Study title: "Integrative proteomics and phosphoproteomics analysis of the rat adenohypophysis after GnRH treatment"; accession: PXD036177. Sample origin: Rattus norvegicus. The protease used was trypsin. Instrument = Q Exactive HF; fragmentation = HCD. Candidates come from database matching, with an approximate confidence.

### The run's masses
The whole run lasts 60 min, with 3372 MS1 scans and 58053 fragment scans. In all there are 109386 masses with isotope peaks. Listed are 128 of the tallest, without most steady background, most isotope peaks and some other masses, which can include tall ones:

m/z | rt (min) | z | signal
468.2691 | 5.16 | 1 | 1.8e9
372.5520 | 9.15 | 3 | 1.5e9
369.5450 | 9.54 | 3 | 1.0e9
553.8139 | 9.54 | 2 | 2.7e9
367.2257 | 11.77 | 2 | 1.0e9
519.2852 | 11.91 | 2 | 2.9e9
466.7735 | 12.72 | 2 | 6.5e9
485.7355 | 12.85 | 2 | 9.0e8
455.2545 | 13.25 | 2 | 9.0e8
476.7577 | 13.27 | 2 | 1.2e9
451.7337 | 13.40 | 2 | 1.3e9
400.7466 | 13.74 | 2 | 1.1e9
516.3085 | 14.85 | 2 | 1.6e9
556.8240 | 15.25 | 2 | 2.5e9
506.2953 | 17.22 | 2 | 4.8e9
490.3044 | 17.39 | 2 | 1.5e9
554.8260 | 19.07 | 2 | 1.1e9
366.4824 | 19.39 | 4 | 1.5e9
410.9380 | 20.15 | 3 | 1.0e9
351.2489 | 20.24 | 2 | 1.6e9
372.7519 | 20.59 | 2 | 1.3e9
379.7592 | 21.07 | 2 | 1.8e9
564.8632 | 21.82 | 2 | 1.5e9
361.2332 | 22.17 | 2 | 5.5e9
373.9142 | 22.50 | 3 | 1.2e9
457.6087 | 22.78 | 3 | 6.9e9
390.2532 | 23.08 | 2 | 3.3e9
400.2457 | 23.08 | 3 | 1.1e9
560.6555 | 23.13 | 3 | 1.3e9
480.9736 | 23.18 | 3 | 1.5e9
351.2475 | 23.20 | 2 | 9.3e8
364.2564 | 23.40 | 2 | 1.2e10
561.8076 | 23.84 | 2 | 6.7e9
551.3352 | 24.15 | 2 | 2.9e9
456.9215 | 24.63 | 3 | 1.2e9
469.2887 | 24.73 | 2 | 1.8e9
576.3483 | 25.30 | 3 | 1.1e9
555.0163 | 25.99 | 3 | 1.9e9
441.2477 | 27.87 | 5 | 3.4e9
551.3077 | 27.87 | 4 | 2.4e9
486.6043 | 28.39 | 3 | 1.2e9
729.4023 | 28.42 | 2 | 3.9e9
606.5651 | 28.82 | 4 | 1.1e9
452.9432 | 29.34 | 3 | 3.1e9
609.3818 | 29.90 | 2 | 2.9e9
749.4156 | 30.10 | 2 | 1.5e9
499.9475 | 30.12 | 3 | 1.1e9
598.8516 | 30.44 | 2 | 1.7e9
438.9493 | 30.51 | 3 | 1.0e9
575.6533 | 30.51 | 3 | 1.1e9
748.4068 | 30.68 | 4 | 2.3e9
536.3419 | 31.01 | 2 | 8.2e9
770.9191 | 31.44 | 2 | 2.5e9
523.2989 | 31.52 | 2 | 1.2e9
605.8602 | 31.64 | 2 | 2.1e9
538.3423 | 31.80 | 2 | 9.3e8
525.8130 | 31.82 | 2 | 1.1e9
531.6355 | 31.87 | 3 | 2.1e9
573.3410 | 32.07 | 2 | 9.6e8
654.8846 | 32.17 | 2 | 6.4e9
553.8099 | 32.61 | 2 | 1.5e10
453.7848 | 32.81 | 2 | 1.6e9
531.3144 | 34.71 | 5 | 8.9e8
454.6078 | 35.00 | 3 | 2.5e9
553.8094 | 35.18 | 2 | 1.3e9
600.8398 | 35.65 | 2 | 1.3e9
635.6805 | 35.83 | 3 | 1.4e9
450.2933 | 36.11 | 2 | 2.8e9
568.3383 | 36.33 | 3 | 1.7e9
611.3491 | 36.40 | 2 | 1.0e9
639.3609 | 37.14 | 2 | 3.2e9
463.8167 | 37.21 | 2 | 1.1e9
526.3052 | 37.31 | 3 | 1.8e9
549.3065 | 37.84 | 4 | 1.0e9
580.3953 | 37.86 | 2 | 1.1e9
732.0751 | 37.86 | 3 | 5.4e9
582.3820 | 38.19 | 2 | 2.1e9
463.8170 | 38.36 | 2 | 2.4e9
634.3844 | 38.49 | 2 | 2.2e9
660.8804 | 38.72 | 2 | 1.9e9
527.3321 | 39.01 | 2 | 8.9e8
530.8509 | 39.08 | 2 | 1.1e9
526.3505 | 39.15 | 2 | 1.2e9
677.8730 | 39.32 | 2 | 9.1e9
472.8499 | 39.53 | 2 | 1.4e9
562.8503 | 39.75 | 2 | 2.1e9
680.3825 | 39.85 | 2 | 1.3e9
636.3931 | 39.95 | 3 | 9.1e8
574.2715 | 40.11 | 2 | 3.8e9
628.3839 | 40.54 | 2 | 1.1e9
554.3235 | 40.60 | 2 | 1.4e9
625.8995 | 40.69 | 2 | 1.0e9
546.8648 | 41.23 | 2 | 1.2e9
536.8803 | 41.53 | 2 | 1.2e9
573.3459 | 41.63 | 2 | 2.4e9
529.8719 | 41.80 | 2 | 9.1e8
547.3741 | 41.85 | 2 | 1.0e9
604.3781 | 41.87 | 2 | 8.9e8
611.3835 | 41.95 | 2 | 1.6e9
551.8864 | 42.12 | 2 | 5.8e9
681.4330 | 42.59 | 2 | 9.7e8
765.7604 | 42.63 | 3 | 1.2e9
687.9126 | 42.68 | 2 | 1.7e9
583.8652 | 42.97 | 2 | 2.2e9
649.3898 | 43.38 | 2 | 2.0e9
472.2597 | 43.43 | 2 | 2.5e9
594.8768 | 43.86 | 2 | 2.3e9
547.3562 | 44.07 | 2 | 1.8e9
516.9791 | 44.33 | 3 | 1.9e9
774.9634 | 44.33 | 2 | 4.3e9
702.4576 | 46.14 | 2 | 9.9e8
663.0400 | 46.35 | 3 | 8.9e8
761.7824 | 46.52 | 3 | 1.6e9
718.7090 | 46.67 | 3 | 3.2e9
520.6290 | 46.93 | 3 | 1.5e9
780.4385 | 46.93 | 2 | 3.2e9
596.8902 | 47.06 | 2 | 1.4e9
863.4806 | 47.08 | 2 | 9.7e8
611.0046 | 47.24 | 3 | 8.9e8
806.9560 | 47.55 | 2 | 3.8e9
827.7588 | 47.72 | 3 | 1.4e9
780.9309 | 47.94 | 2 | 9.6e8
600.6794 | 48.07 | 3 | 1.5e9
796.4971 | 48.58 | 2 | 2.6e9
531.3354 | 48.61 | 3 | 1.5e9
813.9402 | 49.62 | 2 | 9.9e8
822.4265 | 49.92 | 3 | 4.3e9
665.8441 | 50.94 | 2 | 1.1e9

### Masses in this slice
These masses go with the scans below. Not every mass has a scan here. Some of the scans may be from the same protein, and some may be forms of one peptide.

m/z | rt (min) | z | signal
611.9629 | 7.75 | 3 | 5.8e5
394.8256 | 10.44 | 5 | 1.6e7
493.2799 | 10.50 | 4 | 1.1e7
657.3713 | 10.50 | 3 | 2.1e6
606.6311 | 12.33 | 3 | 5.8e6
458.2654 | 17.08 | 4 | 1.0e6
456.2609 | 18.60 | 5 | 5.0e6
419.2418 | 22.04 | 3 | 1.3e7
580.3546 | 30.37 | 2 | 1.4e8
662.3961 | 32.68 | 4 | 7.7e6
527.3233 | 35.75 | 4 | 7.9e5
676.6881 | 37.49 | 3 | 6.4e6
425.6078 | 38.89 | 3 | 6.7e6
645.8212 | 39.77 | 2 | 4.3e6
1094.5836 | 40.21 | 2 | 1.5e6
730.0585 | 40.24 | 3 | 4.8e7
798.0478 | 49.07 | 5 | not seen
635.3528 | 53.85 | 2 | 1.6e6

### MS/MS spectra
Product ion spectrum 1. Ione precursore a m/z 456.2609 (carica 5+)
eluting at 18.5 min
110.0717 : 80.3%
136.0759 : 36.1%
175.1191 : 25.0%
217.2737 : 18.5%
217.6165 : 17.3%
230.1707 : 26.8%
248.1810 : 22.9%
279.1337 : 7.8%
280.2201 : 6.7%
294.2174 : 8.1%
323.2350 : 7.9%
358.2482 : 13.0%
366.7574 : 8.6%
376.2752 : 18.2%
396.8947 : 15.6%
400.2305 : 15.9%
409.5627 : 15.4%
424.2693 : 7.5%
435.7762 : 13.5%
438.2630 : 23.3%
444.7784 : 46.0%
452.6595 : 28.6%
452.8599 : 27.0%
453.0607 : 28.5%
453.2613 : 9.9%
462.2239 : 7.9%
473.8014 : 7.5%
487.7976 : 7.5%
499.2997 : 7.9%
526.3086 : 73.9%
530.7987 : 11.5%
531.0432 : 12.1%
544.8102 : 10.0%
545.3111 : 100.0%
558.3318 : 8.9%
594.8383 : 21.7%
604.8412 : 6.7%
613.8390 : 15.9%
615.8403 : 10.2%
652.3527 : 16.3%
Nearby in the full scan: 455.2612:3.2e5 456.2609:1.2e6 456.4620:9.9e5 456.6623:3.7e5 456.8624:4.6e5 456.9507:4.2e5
Match: [TMT6plex]-K[TMT6plex]QC[Carbamidomethyl]VDHYNEIK[TMT6plex]R
Chance of being right: 99%
Source protein: NADH dehydrogenase [ubiquinone] 1 alpha subcomplex subunit 10, mitochondrial (Ndufa10, Q561S0)
Labelled peaks: {"110.0717": "immonium H", "136.0759": "immonium Y", "175.1191": "y1", "230.1707": "tag ion", "294.2174": "b1++", "323.2350": "y3++", "358.2482": "b2++", "396.8947": "y7+++", "409.5627": "b6+++", "435.7762": "y5-H2O++", "438.2630": "b3++", "444.7784": "y5++", "452.6595": "precursor-H2O^5", "452.8599": "precursor-NH3^5", "453.0607": "precursor-NH3^5 isotope", "453.2613": "precursor-NH3^5 2nd isotope", "487.7976": "b4++", "526.3086": "y6++", "545.3111": "b5++", "594.8383": "y7++", "604.8412": "b6-H2O++", "613.8390": "b6++", "652.3527": "y8++"}

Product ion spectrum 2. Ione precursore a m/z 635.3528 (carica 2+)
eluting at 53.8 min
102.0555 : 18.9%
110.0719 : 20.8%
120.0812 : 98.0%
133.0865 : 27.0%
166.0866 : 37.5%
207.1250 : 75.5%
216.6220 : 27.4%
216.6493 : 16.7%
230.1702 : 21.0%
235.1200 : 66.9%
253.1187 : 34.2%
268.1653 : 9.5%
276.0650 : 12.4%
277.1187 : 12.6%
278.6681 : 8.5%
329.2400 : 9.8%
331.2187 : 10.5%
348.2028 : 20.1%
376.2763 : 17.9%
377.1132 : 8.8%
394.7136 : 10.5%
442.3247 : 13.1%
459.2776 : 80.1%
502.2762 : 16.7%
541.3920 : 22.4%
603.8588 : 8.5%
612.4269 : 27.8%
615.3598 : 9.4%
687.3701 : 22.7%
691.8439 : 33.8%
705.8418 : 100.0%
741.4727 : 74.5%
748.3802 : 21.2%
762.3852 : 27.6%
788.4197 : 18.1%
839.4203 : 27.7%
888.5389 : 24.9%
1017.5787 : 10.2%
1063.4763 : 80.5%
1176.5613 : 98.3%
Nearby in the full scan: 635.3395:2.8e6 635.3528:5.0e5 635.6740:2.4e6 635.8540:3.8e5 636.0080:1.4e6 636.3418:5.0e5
Match: [TMT6plex]-VIVAEFESF
Chance of being right: 99%
Source protein: DNA repair nuclease/redox regulator APEX1 (Apex1, P43138)
Labelled peaks: {"102.0555": "immonium E", "120.0812": "immonium F", "166.0866": "y1", "230.1702": "tag ion", "253.1187": "y2", "329.2400": "b1", "442.3247": "b2", "541.3920": "b3", "612.4269": "b4", "741.4727": "b5", "888.5389": "b6", "1017.5787": "b7"}

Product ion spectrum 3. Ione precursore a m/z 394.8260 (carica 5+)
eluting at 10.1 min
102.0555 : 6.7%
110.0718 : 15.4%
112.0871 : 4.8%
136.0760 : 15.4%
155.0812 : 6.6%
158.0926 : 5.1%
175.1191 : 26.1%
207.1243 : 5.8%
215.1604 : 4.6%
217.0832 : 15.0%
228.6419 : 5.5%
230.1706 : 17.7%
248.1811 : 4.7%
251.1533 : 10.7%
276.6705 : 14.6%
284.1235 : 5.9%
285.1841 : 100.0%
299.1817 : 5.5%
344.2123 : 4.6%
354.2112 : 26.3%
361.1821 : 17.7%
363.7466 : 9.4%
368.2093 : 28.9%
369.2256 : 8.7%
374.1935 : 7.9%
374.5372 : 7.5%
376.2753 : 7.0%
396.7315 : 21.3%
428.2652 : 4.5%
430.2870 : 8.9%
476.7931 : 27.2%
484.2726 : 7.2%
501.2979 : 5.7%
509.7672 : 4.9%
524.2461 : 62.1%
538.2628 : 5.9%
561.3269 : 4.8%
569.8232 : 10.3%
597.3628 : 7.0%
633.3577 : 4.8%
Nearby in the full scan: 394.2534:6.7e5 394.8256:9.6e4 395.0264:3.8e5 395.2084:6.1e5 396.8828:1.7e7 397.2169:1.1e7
Match: [TMT6plex]-RDPHPGEPEK[TMT6plex]PPR
Chance of being right: 99%
Source protein: Myelin expression factor 2 (Myef2, A0A0G2K402)
Labelled peaks: {"102.0555": "immonium E", "110.0718": "immonium H", "112.0871": "immonium R-NH3", "158.0926": "y1-NH3", "175.1191": "y1", "230.1706": "tag ion", "251.1533": "b2++", "284.1235": "internal PGE", "363.7466": "y4++", "368.2093": "b4++", "369.2256": "y3", "428.2652": "y5++", "476.7931": "y6++", "484.2726": "b2-NH3", "501.2979": "b2", "509.7672": "b7++", "569.8232": "y8++"}

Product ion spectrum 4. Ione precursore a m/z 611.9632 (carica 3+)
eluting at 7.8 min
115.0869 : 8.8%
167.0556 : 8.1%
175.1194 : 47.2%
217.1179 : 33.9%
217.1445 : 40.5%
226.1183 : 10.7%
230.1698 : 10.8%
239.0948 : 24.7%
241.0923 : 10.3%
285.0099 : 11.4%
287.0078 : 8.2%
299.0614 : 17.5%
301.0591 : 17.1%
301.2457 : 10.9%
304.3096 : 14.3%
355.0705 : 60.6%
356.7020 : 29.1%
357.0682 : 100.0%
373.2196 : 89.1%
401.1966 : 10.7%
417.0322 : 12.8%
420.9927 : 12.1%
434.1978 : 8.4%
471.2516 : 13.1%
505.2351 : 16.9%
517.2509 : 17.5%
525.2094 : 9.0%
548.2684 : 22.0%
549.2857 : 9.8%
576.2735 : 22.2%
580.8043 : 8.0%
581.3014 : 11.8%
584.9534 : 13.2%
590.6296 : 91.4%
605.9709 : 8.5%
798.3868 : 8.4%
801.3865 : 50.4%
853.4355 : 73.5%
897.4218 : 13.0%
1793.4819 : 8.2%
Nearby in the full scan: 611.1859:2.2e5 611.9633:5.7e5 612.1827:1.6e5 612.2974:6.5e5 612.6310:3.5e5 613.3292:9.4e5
Match: [TMT6plex]-RPNDSSM[Oxidation]PQAASGDR
Chance of being right: 90%
Source protein: Nuclear receptor coactivator (Ncoa2, F1MA61)
Labelled peaks: {"175.1194": "y1", "230.1698": "tag ion", "356.7020": "b4++", "401.1966": "y8++", "434.1978": "y4", "505.2351": "y5", "517.2509": "b7++", "576.2735": "y6", "590.6296": "precursor-CH4SO+++", "801.3865": "y8"}

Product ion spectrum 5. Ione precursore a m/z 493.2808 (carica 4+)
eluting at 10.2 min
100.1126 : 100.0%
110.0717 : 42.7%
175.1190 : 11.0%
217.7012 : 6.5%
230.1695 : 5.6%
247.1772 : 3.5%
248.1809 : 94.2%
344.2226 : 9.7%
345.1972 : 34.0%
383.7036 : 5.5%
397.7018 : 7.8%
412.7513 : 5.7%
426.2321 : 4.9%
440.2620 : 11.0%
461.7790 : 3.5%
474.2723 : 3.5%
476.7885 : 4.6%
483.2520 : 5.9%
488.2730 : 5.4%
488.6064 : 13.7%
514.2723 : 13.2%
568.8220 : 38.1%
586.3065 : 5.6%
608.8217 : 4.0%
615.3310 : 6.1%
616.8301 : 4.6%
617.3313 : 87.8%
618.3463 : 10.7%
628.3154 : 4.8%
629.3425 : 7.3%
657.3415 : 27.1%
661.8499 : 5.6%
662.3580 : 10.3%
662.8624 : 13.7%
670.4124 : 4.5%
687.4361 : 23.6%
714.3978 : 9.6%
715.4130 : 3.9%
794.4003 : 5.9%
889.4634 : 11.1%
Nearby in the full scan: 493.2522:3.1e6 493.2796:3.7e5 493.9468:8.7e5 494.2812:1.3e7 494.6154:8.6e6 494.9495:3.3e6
Match: [TMT6plex]-RDPHPGEPEK[TMT6plex]PPR
Chance of being right: 90%
Source protein: Myelin expression factor 2 (Myef2, A0A0G2K402)
Labelled peaks: {"110.0717": "immonium H", "175.1190": "y1", "230.1695": "tag ion", "476.7885": "y6++", "618.3463": "y9++"}

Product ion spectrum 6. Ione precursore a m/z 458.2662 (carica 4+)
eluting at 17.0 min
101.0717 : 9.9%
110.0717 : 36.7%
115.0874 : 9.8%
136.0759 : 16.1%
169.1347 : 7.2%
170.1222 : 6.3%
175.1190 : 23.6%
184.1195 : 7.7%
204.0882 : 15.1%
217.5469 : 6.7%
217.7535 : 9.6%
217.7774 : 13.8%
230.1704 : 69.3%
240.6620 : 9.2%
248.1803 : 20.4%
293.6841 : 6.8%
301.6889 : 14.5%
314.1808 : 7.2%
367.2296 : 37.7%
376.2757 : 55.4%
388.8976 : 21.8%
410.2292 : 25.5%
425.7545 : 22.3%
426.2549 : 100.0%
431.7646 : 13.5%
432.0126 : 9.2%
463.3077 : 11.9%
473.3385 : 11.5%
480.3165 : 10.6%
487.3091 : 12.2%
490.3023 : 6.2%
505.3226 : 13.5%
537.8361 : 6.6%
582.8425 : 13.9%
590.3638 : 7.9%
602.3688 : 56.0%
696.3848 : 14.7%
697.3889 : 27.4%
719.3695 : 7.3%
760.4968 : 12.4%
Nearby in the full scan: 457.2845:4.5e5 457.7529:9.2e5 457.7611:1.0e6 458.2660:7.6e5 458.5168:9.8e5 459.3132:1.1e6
Match: [TMT6plex]-HLM[Oxidation]EK[TMT6plex]DPEK[TMT6plex]
Chance of being right: 99%
Source protein: Calcium/calmodulin-dependent protein kinase type 1 (Camk1, Q63450)
Labelled peaks: {"110.0717": "immonium H", "184.1195": "b1++", "230.1704": "tag ion", "240.6620": "b2++", "301.6889": "y3++", "314.1808": "b3++", "367.2296": "b1", "376.2757": "y1", "410.2292": "b6+++", "480.3165": "b2", "487.3091": "y2-H2O", "505.3226": "y2", "537.8361": "y5++", "602.3688": "y3", "719.3695": "b8-NH3++"}

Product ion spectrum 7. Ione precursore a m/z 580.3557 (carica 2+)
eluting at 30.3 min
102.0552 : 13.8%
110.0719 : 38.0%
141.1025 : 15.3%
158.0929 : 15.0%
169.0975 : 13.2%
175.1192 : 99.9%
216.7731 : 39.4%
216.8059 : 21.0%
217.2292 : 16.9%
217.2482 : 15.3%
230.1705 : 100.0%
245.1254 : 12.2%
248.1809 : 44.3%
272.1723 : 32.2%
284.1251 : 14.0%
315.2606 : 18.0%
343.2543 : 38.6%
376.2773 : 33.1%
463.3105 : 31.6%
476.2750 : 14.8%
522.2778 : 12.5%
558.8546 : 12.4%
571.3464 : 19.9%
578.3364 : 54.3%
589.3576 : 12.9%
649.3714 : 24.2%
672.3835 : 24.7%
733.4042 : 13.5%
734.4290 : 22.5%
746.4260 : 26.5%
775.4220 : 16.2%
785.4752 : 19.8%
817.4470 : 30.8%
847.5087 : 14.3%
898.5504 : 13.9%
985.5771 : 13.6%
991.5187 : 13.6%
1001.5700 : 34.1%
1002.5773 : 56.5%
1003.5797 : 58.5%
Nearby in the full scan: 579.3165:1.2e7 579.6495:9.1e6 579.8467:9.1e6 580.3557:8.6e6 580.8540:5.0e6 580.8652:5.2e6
Match: [TMT6plex]-LSQNLISR
Chance of being right: 75%
Runners-up: something unlisted (25%)
Source protein: Prolargin (Prelp, Q9EQP5), if the peptide is right
Labelled peaks: {"158.0929": "y1-NH3", "175.1192": "y1", "230.1705": "tag ion", "245.1254": "y2-NH3", "315.2606": "a1", "343.2543": "b1", "571.3464": "precursor-H2O++", "672.3835": "b4", "785.4752": "b5", "817.4470": "y7", "898.5504": "b6", "985.5771": "b7"}

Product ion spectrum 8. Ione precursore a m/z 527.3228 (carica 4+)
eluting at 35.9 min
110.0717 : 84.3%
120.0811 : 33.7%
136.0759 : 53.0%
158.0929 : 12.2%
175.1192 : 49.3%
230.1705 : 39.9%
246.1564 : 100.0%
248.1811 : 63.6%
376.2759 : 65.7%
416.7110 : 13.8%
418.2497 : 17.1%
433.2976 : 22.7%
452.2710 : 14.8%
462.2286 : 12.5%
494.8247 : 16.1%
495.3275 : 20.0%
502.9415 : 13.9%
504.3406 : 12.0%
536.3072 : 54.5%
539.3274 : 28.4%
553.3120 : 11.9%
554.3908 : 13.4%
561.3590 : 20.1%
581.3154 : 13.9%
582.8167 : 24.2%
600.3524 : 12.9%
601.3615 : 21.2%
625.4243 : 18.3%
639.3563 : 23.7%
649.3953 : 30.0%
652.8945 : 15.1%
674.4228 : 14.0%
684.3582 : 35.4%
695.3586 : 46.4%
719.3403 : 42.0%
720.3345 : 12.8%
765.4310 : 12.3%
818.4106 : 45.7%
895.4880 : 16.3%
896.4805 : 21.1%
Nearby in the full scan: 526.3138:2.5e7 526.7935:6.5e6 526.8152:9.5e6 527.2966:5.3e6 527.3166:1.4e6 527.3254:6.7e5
Match: [TMT6plex]-K[TMT6plex]GTGFQLNQLQGK[TMT6plex]
Chance of being right: 90%
Source protein: Inhibitor of carbonic anhydrase (Inhca, A0ABK0LXQ3)
Labelled peaks: {"120.0811": "immonium F", "230.1705": "tag ion", "376.2759": "y1", "433.2976": "y2", "539.3274": "b6++", "561.3590": "y3", "652.8945": "b8++"}

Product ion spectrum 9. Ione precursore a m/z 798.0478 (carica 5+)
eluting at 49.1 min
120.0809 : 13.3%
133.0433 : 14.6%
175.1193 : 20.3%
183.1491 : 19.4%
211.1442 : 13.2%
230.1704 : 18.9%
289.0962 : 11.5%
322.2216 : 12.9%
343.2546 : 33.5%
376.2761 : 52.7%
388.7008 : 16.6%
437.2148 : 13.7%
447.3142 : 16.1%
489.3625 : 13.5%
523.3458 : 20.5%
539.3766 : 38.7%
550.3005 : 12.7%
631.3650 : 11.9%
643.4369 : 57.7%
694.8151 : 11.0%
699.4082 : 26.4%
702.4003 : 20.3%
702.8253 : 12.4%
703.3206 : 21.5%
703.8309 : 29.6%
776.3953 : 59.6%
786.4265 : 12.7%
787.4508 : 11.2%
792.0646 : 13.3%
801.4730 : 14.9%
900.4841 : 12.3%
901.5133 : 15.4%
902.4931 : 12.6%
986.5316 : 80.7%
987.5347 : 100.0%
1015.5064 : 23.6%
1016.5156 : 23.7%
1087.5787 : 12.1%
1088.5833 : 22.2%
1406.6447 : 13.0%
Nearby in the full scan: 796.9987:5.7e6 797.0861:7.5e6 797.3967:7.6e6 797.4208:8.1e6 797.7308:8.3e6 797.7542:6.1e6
Match: unknown

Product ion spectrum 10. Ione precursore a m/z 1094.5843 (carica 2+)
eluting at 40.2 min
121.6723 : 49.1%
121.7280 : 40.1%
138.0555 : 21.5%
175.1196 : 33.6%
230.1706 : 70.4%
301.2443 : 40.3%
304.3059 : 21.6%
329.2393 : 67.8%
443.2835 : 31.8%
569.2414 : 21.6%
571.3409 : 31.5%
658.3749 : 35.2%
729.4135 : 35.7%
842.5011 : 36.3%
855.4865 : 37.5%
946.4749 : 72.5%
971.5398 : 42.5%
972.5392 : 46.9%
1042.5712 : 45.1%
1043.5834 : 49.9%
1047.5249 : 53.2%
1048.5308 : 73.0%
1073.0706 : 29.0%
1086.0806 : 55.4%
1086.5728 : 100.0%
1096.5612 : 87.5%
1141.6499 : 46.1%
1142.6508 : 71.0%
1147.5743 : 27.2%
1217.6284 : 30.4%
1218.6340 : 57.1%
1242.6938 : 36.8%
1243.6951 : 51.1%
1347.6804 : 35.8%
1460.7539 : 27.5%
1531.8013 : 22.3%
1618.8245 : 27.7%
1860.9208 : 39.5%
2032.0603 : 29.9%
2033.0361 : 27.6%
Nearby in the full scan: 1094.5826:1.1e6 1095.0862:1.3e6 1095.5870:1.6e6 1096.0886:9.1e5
Match: [TMT6plex]-VNQSALEAVTPSPSFQQR
Chance of being right: 99%
Source protein: Adaptor protein, phosphotyrosine interacting with PH domain and leucine zipper 1 (Appl1, A0ABK0M7T7)
Labelled peaks: {"175.1196": "y1", "230.1706": "tag ion", "301.2443": "a1", "329.2393": "b1", "443.2835": "b2", "571.3409": "b3", "658.3749": "b4", "729.4135": "b5", "842.5011": "b6", "946.4749": "y8", "971.5398": "b7", "972.5392": "b7 isotope", "1042.5712": "b8", "1043.5834": "b8 isotope", "1047.5249": "y9", "1086.0806": "precursor-NH3++", "1086.5728": "precursor-NH3++ isotope", "1141.6499": "b9", "1217.6284": "y11", "1242.6938": "b10", "1243.6951": "b10 isotope"}

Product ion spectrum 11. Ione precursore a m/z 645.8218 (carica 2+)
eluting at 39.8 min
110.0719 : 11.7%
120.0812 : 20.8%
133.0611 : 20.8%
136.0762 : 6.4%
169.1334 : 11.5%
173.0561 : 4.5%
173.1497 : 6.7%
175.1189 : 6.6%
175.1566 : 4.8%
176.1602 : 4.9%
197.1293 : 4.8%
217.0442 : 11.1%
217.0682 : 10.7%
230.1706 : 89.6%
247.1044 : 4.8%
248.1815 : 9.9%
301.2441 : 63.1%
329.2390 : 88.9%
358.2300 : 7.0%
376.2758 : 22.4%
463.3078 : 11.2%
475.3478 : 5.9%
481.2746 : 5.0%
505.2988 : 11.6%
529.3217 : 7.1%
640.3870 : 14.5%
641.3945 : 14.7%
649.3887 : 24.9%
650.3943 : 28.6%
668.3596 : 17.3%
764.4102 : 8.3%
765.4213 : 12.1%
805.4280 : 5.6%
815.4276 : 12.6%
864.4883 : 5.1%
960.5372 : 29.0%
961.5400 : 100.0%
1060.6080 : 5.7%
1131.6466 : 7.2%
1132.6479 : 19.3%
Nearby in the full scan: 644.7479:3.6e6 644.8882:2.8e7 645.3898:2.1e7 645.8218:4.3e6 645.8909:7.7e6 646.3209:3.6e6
Match: [TMT6plex]-QFYFTQGGN
Chance of being right: 75%
Runners-up: something unlisted (25%)
Source protein: Adaptor protein, phosphotyrosine interacting with PH domain and leucine zipper 1 (Appl1, A0ABK0M7T7), if the peptide is right
Labelled peaks: {"120.0812": "immonium F", "133.0611": "y1", "136.0762": "immonium Y", "173.0561": "y2-NH3", "230.1706": "tag ion", "247.1044": "y3", "358.2300": "b1", "505.2988": "b2", "668.3596": "b3", "815.4276": "b4"}

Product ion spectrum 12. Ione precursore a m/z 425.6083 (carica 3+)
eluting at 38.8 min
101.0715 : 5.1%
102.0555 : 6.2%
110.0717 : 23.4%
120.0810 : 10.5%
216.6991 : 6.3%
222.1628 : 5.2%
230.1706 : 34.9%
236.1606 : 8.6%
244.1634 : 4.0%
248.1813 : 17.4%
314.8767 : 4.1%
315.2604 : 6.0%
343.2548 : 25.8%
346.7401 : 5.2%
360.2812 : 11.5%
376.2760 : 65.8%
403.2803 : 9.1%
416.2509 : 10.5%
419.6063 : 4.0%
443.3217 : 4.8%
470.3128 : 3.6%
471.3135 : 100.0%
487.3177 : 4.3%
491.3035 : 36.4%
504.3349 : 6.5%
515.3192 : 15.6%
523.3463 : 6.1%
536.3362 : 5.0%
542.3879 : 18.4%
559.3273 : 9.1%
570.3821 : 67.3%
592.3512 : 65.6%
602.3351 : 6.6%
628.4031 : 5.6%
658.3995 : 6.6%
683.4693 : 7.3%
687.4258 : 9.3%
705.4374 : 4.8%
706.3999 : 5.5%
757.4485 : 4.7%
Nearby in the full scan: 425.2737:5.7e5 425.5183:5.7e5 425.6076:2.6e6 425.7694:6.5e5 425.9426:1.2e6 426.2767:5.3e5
Match: [TMT6plex]-IQVLTDK[TMT6plex]
Chance of being right: 70%
Runners-up: [TMT6plex]-LQVLTDK[TMT6plex] (25%)
The sequence fits with Ile and with Leu.
Source protein: Luc7-like protein (Luc7l3, D3ZFB2)
Labelled peaks (top candidate): {"101.0715": "immonium Q", "230.1706": "tag ion", "315.2604": "a1", "343.2548": "b1", "376.2760": "y1", "419.6063": "precursor-H2O+++", "443.3217": "a2", "471.3135": "b2", "491.3035": "y2", "542.3879": "a3", "570.3821": "b3", "592.3512": "y3", "683.4693": "b4", "687.4258": "y4-H2O", "705.4374": "y4"}

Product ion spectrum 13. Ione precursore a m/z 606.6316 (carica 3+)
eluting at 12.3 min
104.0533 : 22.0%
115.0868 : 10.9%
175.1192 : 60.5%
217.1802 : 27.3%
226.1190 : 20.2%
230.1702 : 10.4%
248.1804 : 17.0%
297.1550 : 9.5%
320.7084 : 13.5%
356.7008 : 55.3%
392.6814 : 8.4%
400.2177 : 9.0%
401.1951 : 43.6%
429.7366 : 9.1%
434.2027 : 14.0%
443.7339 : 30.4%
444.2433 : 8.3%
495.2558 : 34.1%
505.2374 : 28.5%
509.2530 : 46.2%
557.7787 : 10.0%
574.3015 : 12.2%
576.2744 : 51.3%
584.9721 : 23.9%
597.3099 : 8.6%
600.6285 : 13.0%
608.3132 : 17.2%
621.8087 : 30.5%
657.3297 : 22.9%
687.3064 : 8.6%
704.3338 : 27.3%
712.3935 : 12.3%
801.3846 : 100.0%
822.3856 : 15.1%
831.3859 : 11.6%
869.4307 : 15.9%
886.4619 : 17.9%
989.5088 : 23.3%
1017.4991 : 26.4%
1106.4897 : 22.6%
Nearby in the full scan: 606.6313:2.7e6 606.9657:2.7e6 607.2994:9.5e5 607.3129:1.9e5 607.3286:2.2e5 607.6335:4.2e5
Against scan 4, the neutral mass is about 15.99 Da lighter. The peaks in common include scan 4's b4++, y1, y4, y5, y6, y8 and y8++. Shifted by that mass, divided by the ion's charge: scan 4's b7++ to 509.2530.
Match: [TMT6plex]-RPNDSSMPQAASGDR
Chance of being right: 99%
Source protein: Nuclear receptor coactivator (Ncoa2, F1MA61)
Labelled peaks: {"104.0533": "immonium M", "175.1192": "y1", "226.1190": "internal PQ", "230.1702": "tag ion", "297.1550": "internal PQA", "356.7008": "b4++", "392.6814": "y8-NH3++", "400.2177": "b5++", "401.1951": "y8++", "434.2027": "y4", "443.7339": "b6++", "505.2374": "y5", "509.2530": "b7++", "557.7787": "b8++", "576.2744": "y6", "600.6285": "precursor-H2O+++", "621.8087": "b9++", "657.3297": "b10++", "687.3064": "y7-NH3", "704.3338": "y7", "712.3935": "b4", "801.3846": "y8", "822.3856": "b14++", "869.4307": "b6-NH3", "886.4619": "b6", "989.5088": "a7", "1017.4991": "b7", "1106.4897": "y11"}

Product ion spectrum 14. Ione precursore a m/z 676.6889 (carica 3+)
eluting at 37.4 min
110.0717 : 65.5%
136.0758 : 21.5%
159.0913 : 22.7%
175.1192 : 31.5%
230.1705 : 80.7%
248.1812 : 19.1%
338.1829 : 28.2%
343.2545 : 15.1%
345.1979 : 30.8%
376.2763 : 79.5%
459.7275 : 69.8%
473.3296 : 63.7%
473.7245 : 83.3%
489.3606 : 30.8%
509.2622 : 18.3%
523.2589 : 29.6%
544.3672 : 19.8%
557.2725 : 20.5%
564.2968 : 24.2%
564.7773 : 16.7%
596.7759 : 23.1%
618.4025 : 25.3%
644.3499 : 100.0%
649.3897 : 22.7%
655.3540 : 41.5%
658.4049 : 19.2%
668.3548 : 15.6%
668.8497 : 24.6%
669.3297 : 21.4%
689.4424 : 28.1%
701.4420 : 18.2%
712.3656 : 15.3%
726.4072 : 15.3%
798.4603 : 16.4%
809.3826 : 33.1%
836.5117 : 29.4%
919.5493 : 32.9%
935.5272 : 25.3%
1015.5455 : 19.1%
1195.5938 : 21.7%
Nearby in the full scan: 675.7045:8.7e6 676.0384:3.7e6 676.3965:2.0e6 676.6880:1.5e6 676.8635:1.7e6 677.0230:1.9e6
Match: [TMT6plex]-FSQC[Carbamidomethyl]GHVM[Oxidation]FAEIK[TMT6plex]
Chance of being right: 99%
Source protein: Myelin expression factor 2 (Myef2, A0A0G2K402)
Labelled peaks: {"110.0717": "immonium H", "230.1705": "tag ion", "376.2763": "y1", "473.7245": "b6++", "489.3606": "y2", "523.2589": "b7++", "596.7759": "b8++", "618.4025": "y3", "655.3540": "precursor-CH4SO+++", "689.4424": "y4", "809.3826": "b5", "836.5117": "y5", "919.5493": "y6-CH4SO"}

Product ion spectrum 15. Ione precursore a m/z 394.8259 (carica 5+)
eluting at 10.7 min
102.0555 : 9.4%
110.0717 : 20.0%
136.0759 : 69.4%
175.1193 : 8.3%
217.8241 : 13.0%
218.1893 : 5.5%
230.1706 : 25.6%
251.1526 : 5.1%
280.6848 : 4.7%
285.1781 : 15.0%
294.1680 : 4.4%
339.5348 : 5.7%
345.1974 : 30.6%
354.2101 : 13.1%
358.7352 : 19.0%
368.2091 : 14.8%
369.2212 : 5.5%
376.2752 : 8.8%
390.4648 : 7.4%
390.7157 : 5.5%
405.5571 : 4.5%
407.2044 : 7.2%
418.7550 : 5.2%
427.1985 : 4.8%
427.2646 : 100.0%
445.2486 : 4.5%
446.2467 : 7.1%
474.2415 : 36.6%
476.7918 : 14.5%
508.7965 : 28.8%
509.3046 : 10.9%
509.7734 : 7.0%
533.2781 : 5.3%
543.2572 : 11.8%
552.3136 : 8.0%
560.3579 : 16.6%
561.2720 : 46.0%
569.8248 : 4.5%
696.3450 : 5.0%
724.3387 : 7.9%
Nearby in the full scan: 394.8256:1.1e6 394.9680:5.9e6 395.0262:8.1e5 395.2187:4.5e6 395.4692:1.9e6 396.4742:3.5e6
Same precursor as scan 3. Shared peaks include that scan's b2++, b4++, b7++, y1, y3, y6++ and y8++.
Match: [TMT6plex]-RDPHPGEPEK[TMT6plex]PPR
Chance of being right: 90%
Source protein: Myelin expression factor 2 (Myef2, A0A0G2K402)
Labelled peaks: {"102.0555": "immonium E", "110.0717": "immonium H", "175.1193": "y1", "230.1706": "tag ion", "251.1526": "b2++", "368.2091": "b4++", "369.2212": "y3", "445.2486": "b6++", "476.7918": "y6++", "509.7734": "b7++", "569.8248": "y8++"}

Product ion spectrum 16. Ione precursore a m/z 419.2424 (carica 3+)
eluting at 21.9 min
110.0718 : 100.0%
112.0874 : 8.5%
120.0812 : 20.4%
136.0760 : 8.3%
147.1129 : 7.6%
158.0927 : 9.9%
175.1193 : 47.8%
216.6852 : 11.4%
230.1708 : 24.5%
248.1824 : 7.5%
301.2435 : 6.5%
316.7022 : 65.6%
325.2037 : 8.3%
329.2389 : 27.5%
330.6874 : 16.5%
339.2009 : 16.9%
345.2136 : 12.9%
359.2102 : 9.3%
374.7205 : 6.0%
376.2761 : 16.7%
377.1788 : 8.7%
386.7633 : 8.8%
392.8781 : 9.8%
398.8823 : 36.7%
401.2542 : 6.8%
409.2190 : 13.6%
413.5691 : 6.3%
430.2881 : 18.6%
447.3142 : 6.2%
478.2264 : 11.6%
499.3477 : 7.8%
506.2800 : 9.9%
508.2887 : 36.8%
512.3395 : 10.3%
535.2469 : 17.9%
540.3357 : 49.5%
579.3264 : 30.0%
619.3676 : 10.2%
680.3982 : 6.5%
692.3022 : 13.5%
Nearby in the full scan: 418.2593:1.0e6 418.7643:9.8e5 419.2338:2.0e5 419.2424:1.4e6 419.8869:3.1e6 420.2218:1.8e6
Match: [TMT6plex]-VPNHAVFSR
Chance of being right: 99%
Source protein: Inhibitor of carbonic anhydrase (Inhca, A0ABK0LXQ3)
Labelled peaks: {"110.0718": "immonium H", "112.0874": "immonium R-NH3", "120.0812": "immonium F", "158.0927": "y1-NH3", "175.1193": "y1", "230.1708": "tag ion", "301.2435": "a1", "329.2389": "b1", "330.6874": "b4-NH3++", "339.2009": "b4++", "374.7205": "b5++", "409.2190": "y3", "413.5691": "precursor-NH3+++", "508.2887": "y4", "512.3395": "a3", "540.3357": "b3", "579.3264": "y5"}

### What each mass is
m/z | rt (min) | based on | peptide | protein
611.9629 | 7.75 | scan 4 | [TMT6plex]-RPNDSSM[Oxidation]PQAASGDR | Ncoa2
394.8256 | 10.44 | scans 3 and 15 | [TMT6plex]-RDPHPGEPEK[TMT6plex]PPR | Myef2
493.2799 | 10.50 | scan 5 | [TMT6plex]-RDPHPGEPEK[TMT6plex]PPR | Myef2
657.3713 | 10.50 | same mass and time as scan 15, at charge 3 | [TMT6plex]-RDPHPGEPEK[TMT6plex]PPR | Myef2
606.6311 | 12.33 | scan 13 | [TMT6plex]-RPNDSSMPQAASGDR | Ncoa2
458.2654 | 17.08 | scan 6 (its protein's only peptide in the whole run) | [TMT6plex]-HLM[Oxidation]EK[TMT6plex]DPEK[TMT6plex] | Camk1 (rests on one peptide)
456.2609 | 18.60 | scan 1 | [TMT6plex]-K[TMT6plex]QC[Carbamidomethyl]VDHYNEIK[TMT6plex]R | Ndufa10
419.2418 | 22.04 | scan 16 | [TMT6plex]-VPNHAVFSR | Inhca
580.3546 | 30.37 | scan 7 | [TMT6plex]-LSQNLISR (uncertain) | Prelp, if the peptide is right
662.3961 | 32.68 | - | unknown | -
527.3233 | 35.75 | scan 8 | [TMT6plex]-K[TMT6plex]GTGFQLNQLQGK[TMT6plex] | Inhca
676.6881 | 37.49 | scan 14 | [TMT6plex]-FSQC[Carbamidomethyl]GHVM[Oxidation]FAEIK[TMT6plex] | Myef2
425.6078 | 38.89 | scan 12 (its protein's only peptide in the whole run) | [TMT6plex]-IQVLTDK[TMT6plex] (I or L uncertain) | Luc7l3 (rests on one peptide)
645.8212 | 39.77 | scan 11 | [TMT6plex]-QFYFTQGGN (uncertain) | Appl1, if the peptide is right
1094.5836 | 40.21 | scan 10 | [TMT6plex]-VNQSALEAVTPSPSFQQR | Appl1
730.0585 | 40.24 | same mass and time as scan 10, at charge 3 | [TMT6plex]-VNQSALEAVTPSPSFQQR | Appl1
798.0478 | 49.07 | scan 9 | unknown | -
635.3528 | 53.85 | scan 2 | [TMT6plex]-VIVAEFESF | Apex1

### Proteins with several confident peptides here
- Scans 3, 5, 14 and 15: 2 peptides of Myelin expression factor 2 (Myef2, A0A0G2K402). These scans cover residues 25-37 and 534-546 of its 591 residues.
- Scans 8 and 16: 2 peptides of Inhibitor of carbonic anhydrase (Inhca, A0ABK0LXQ3). These scans cover residues 230-242 and 712-720 of its 808 residues.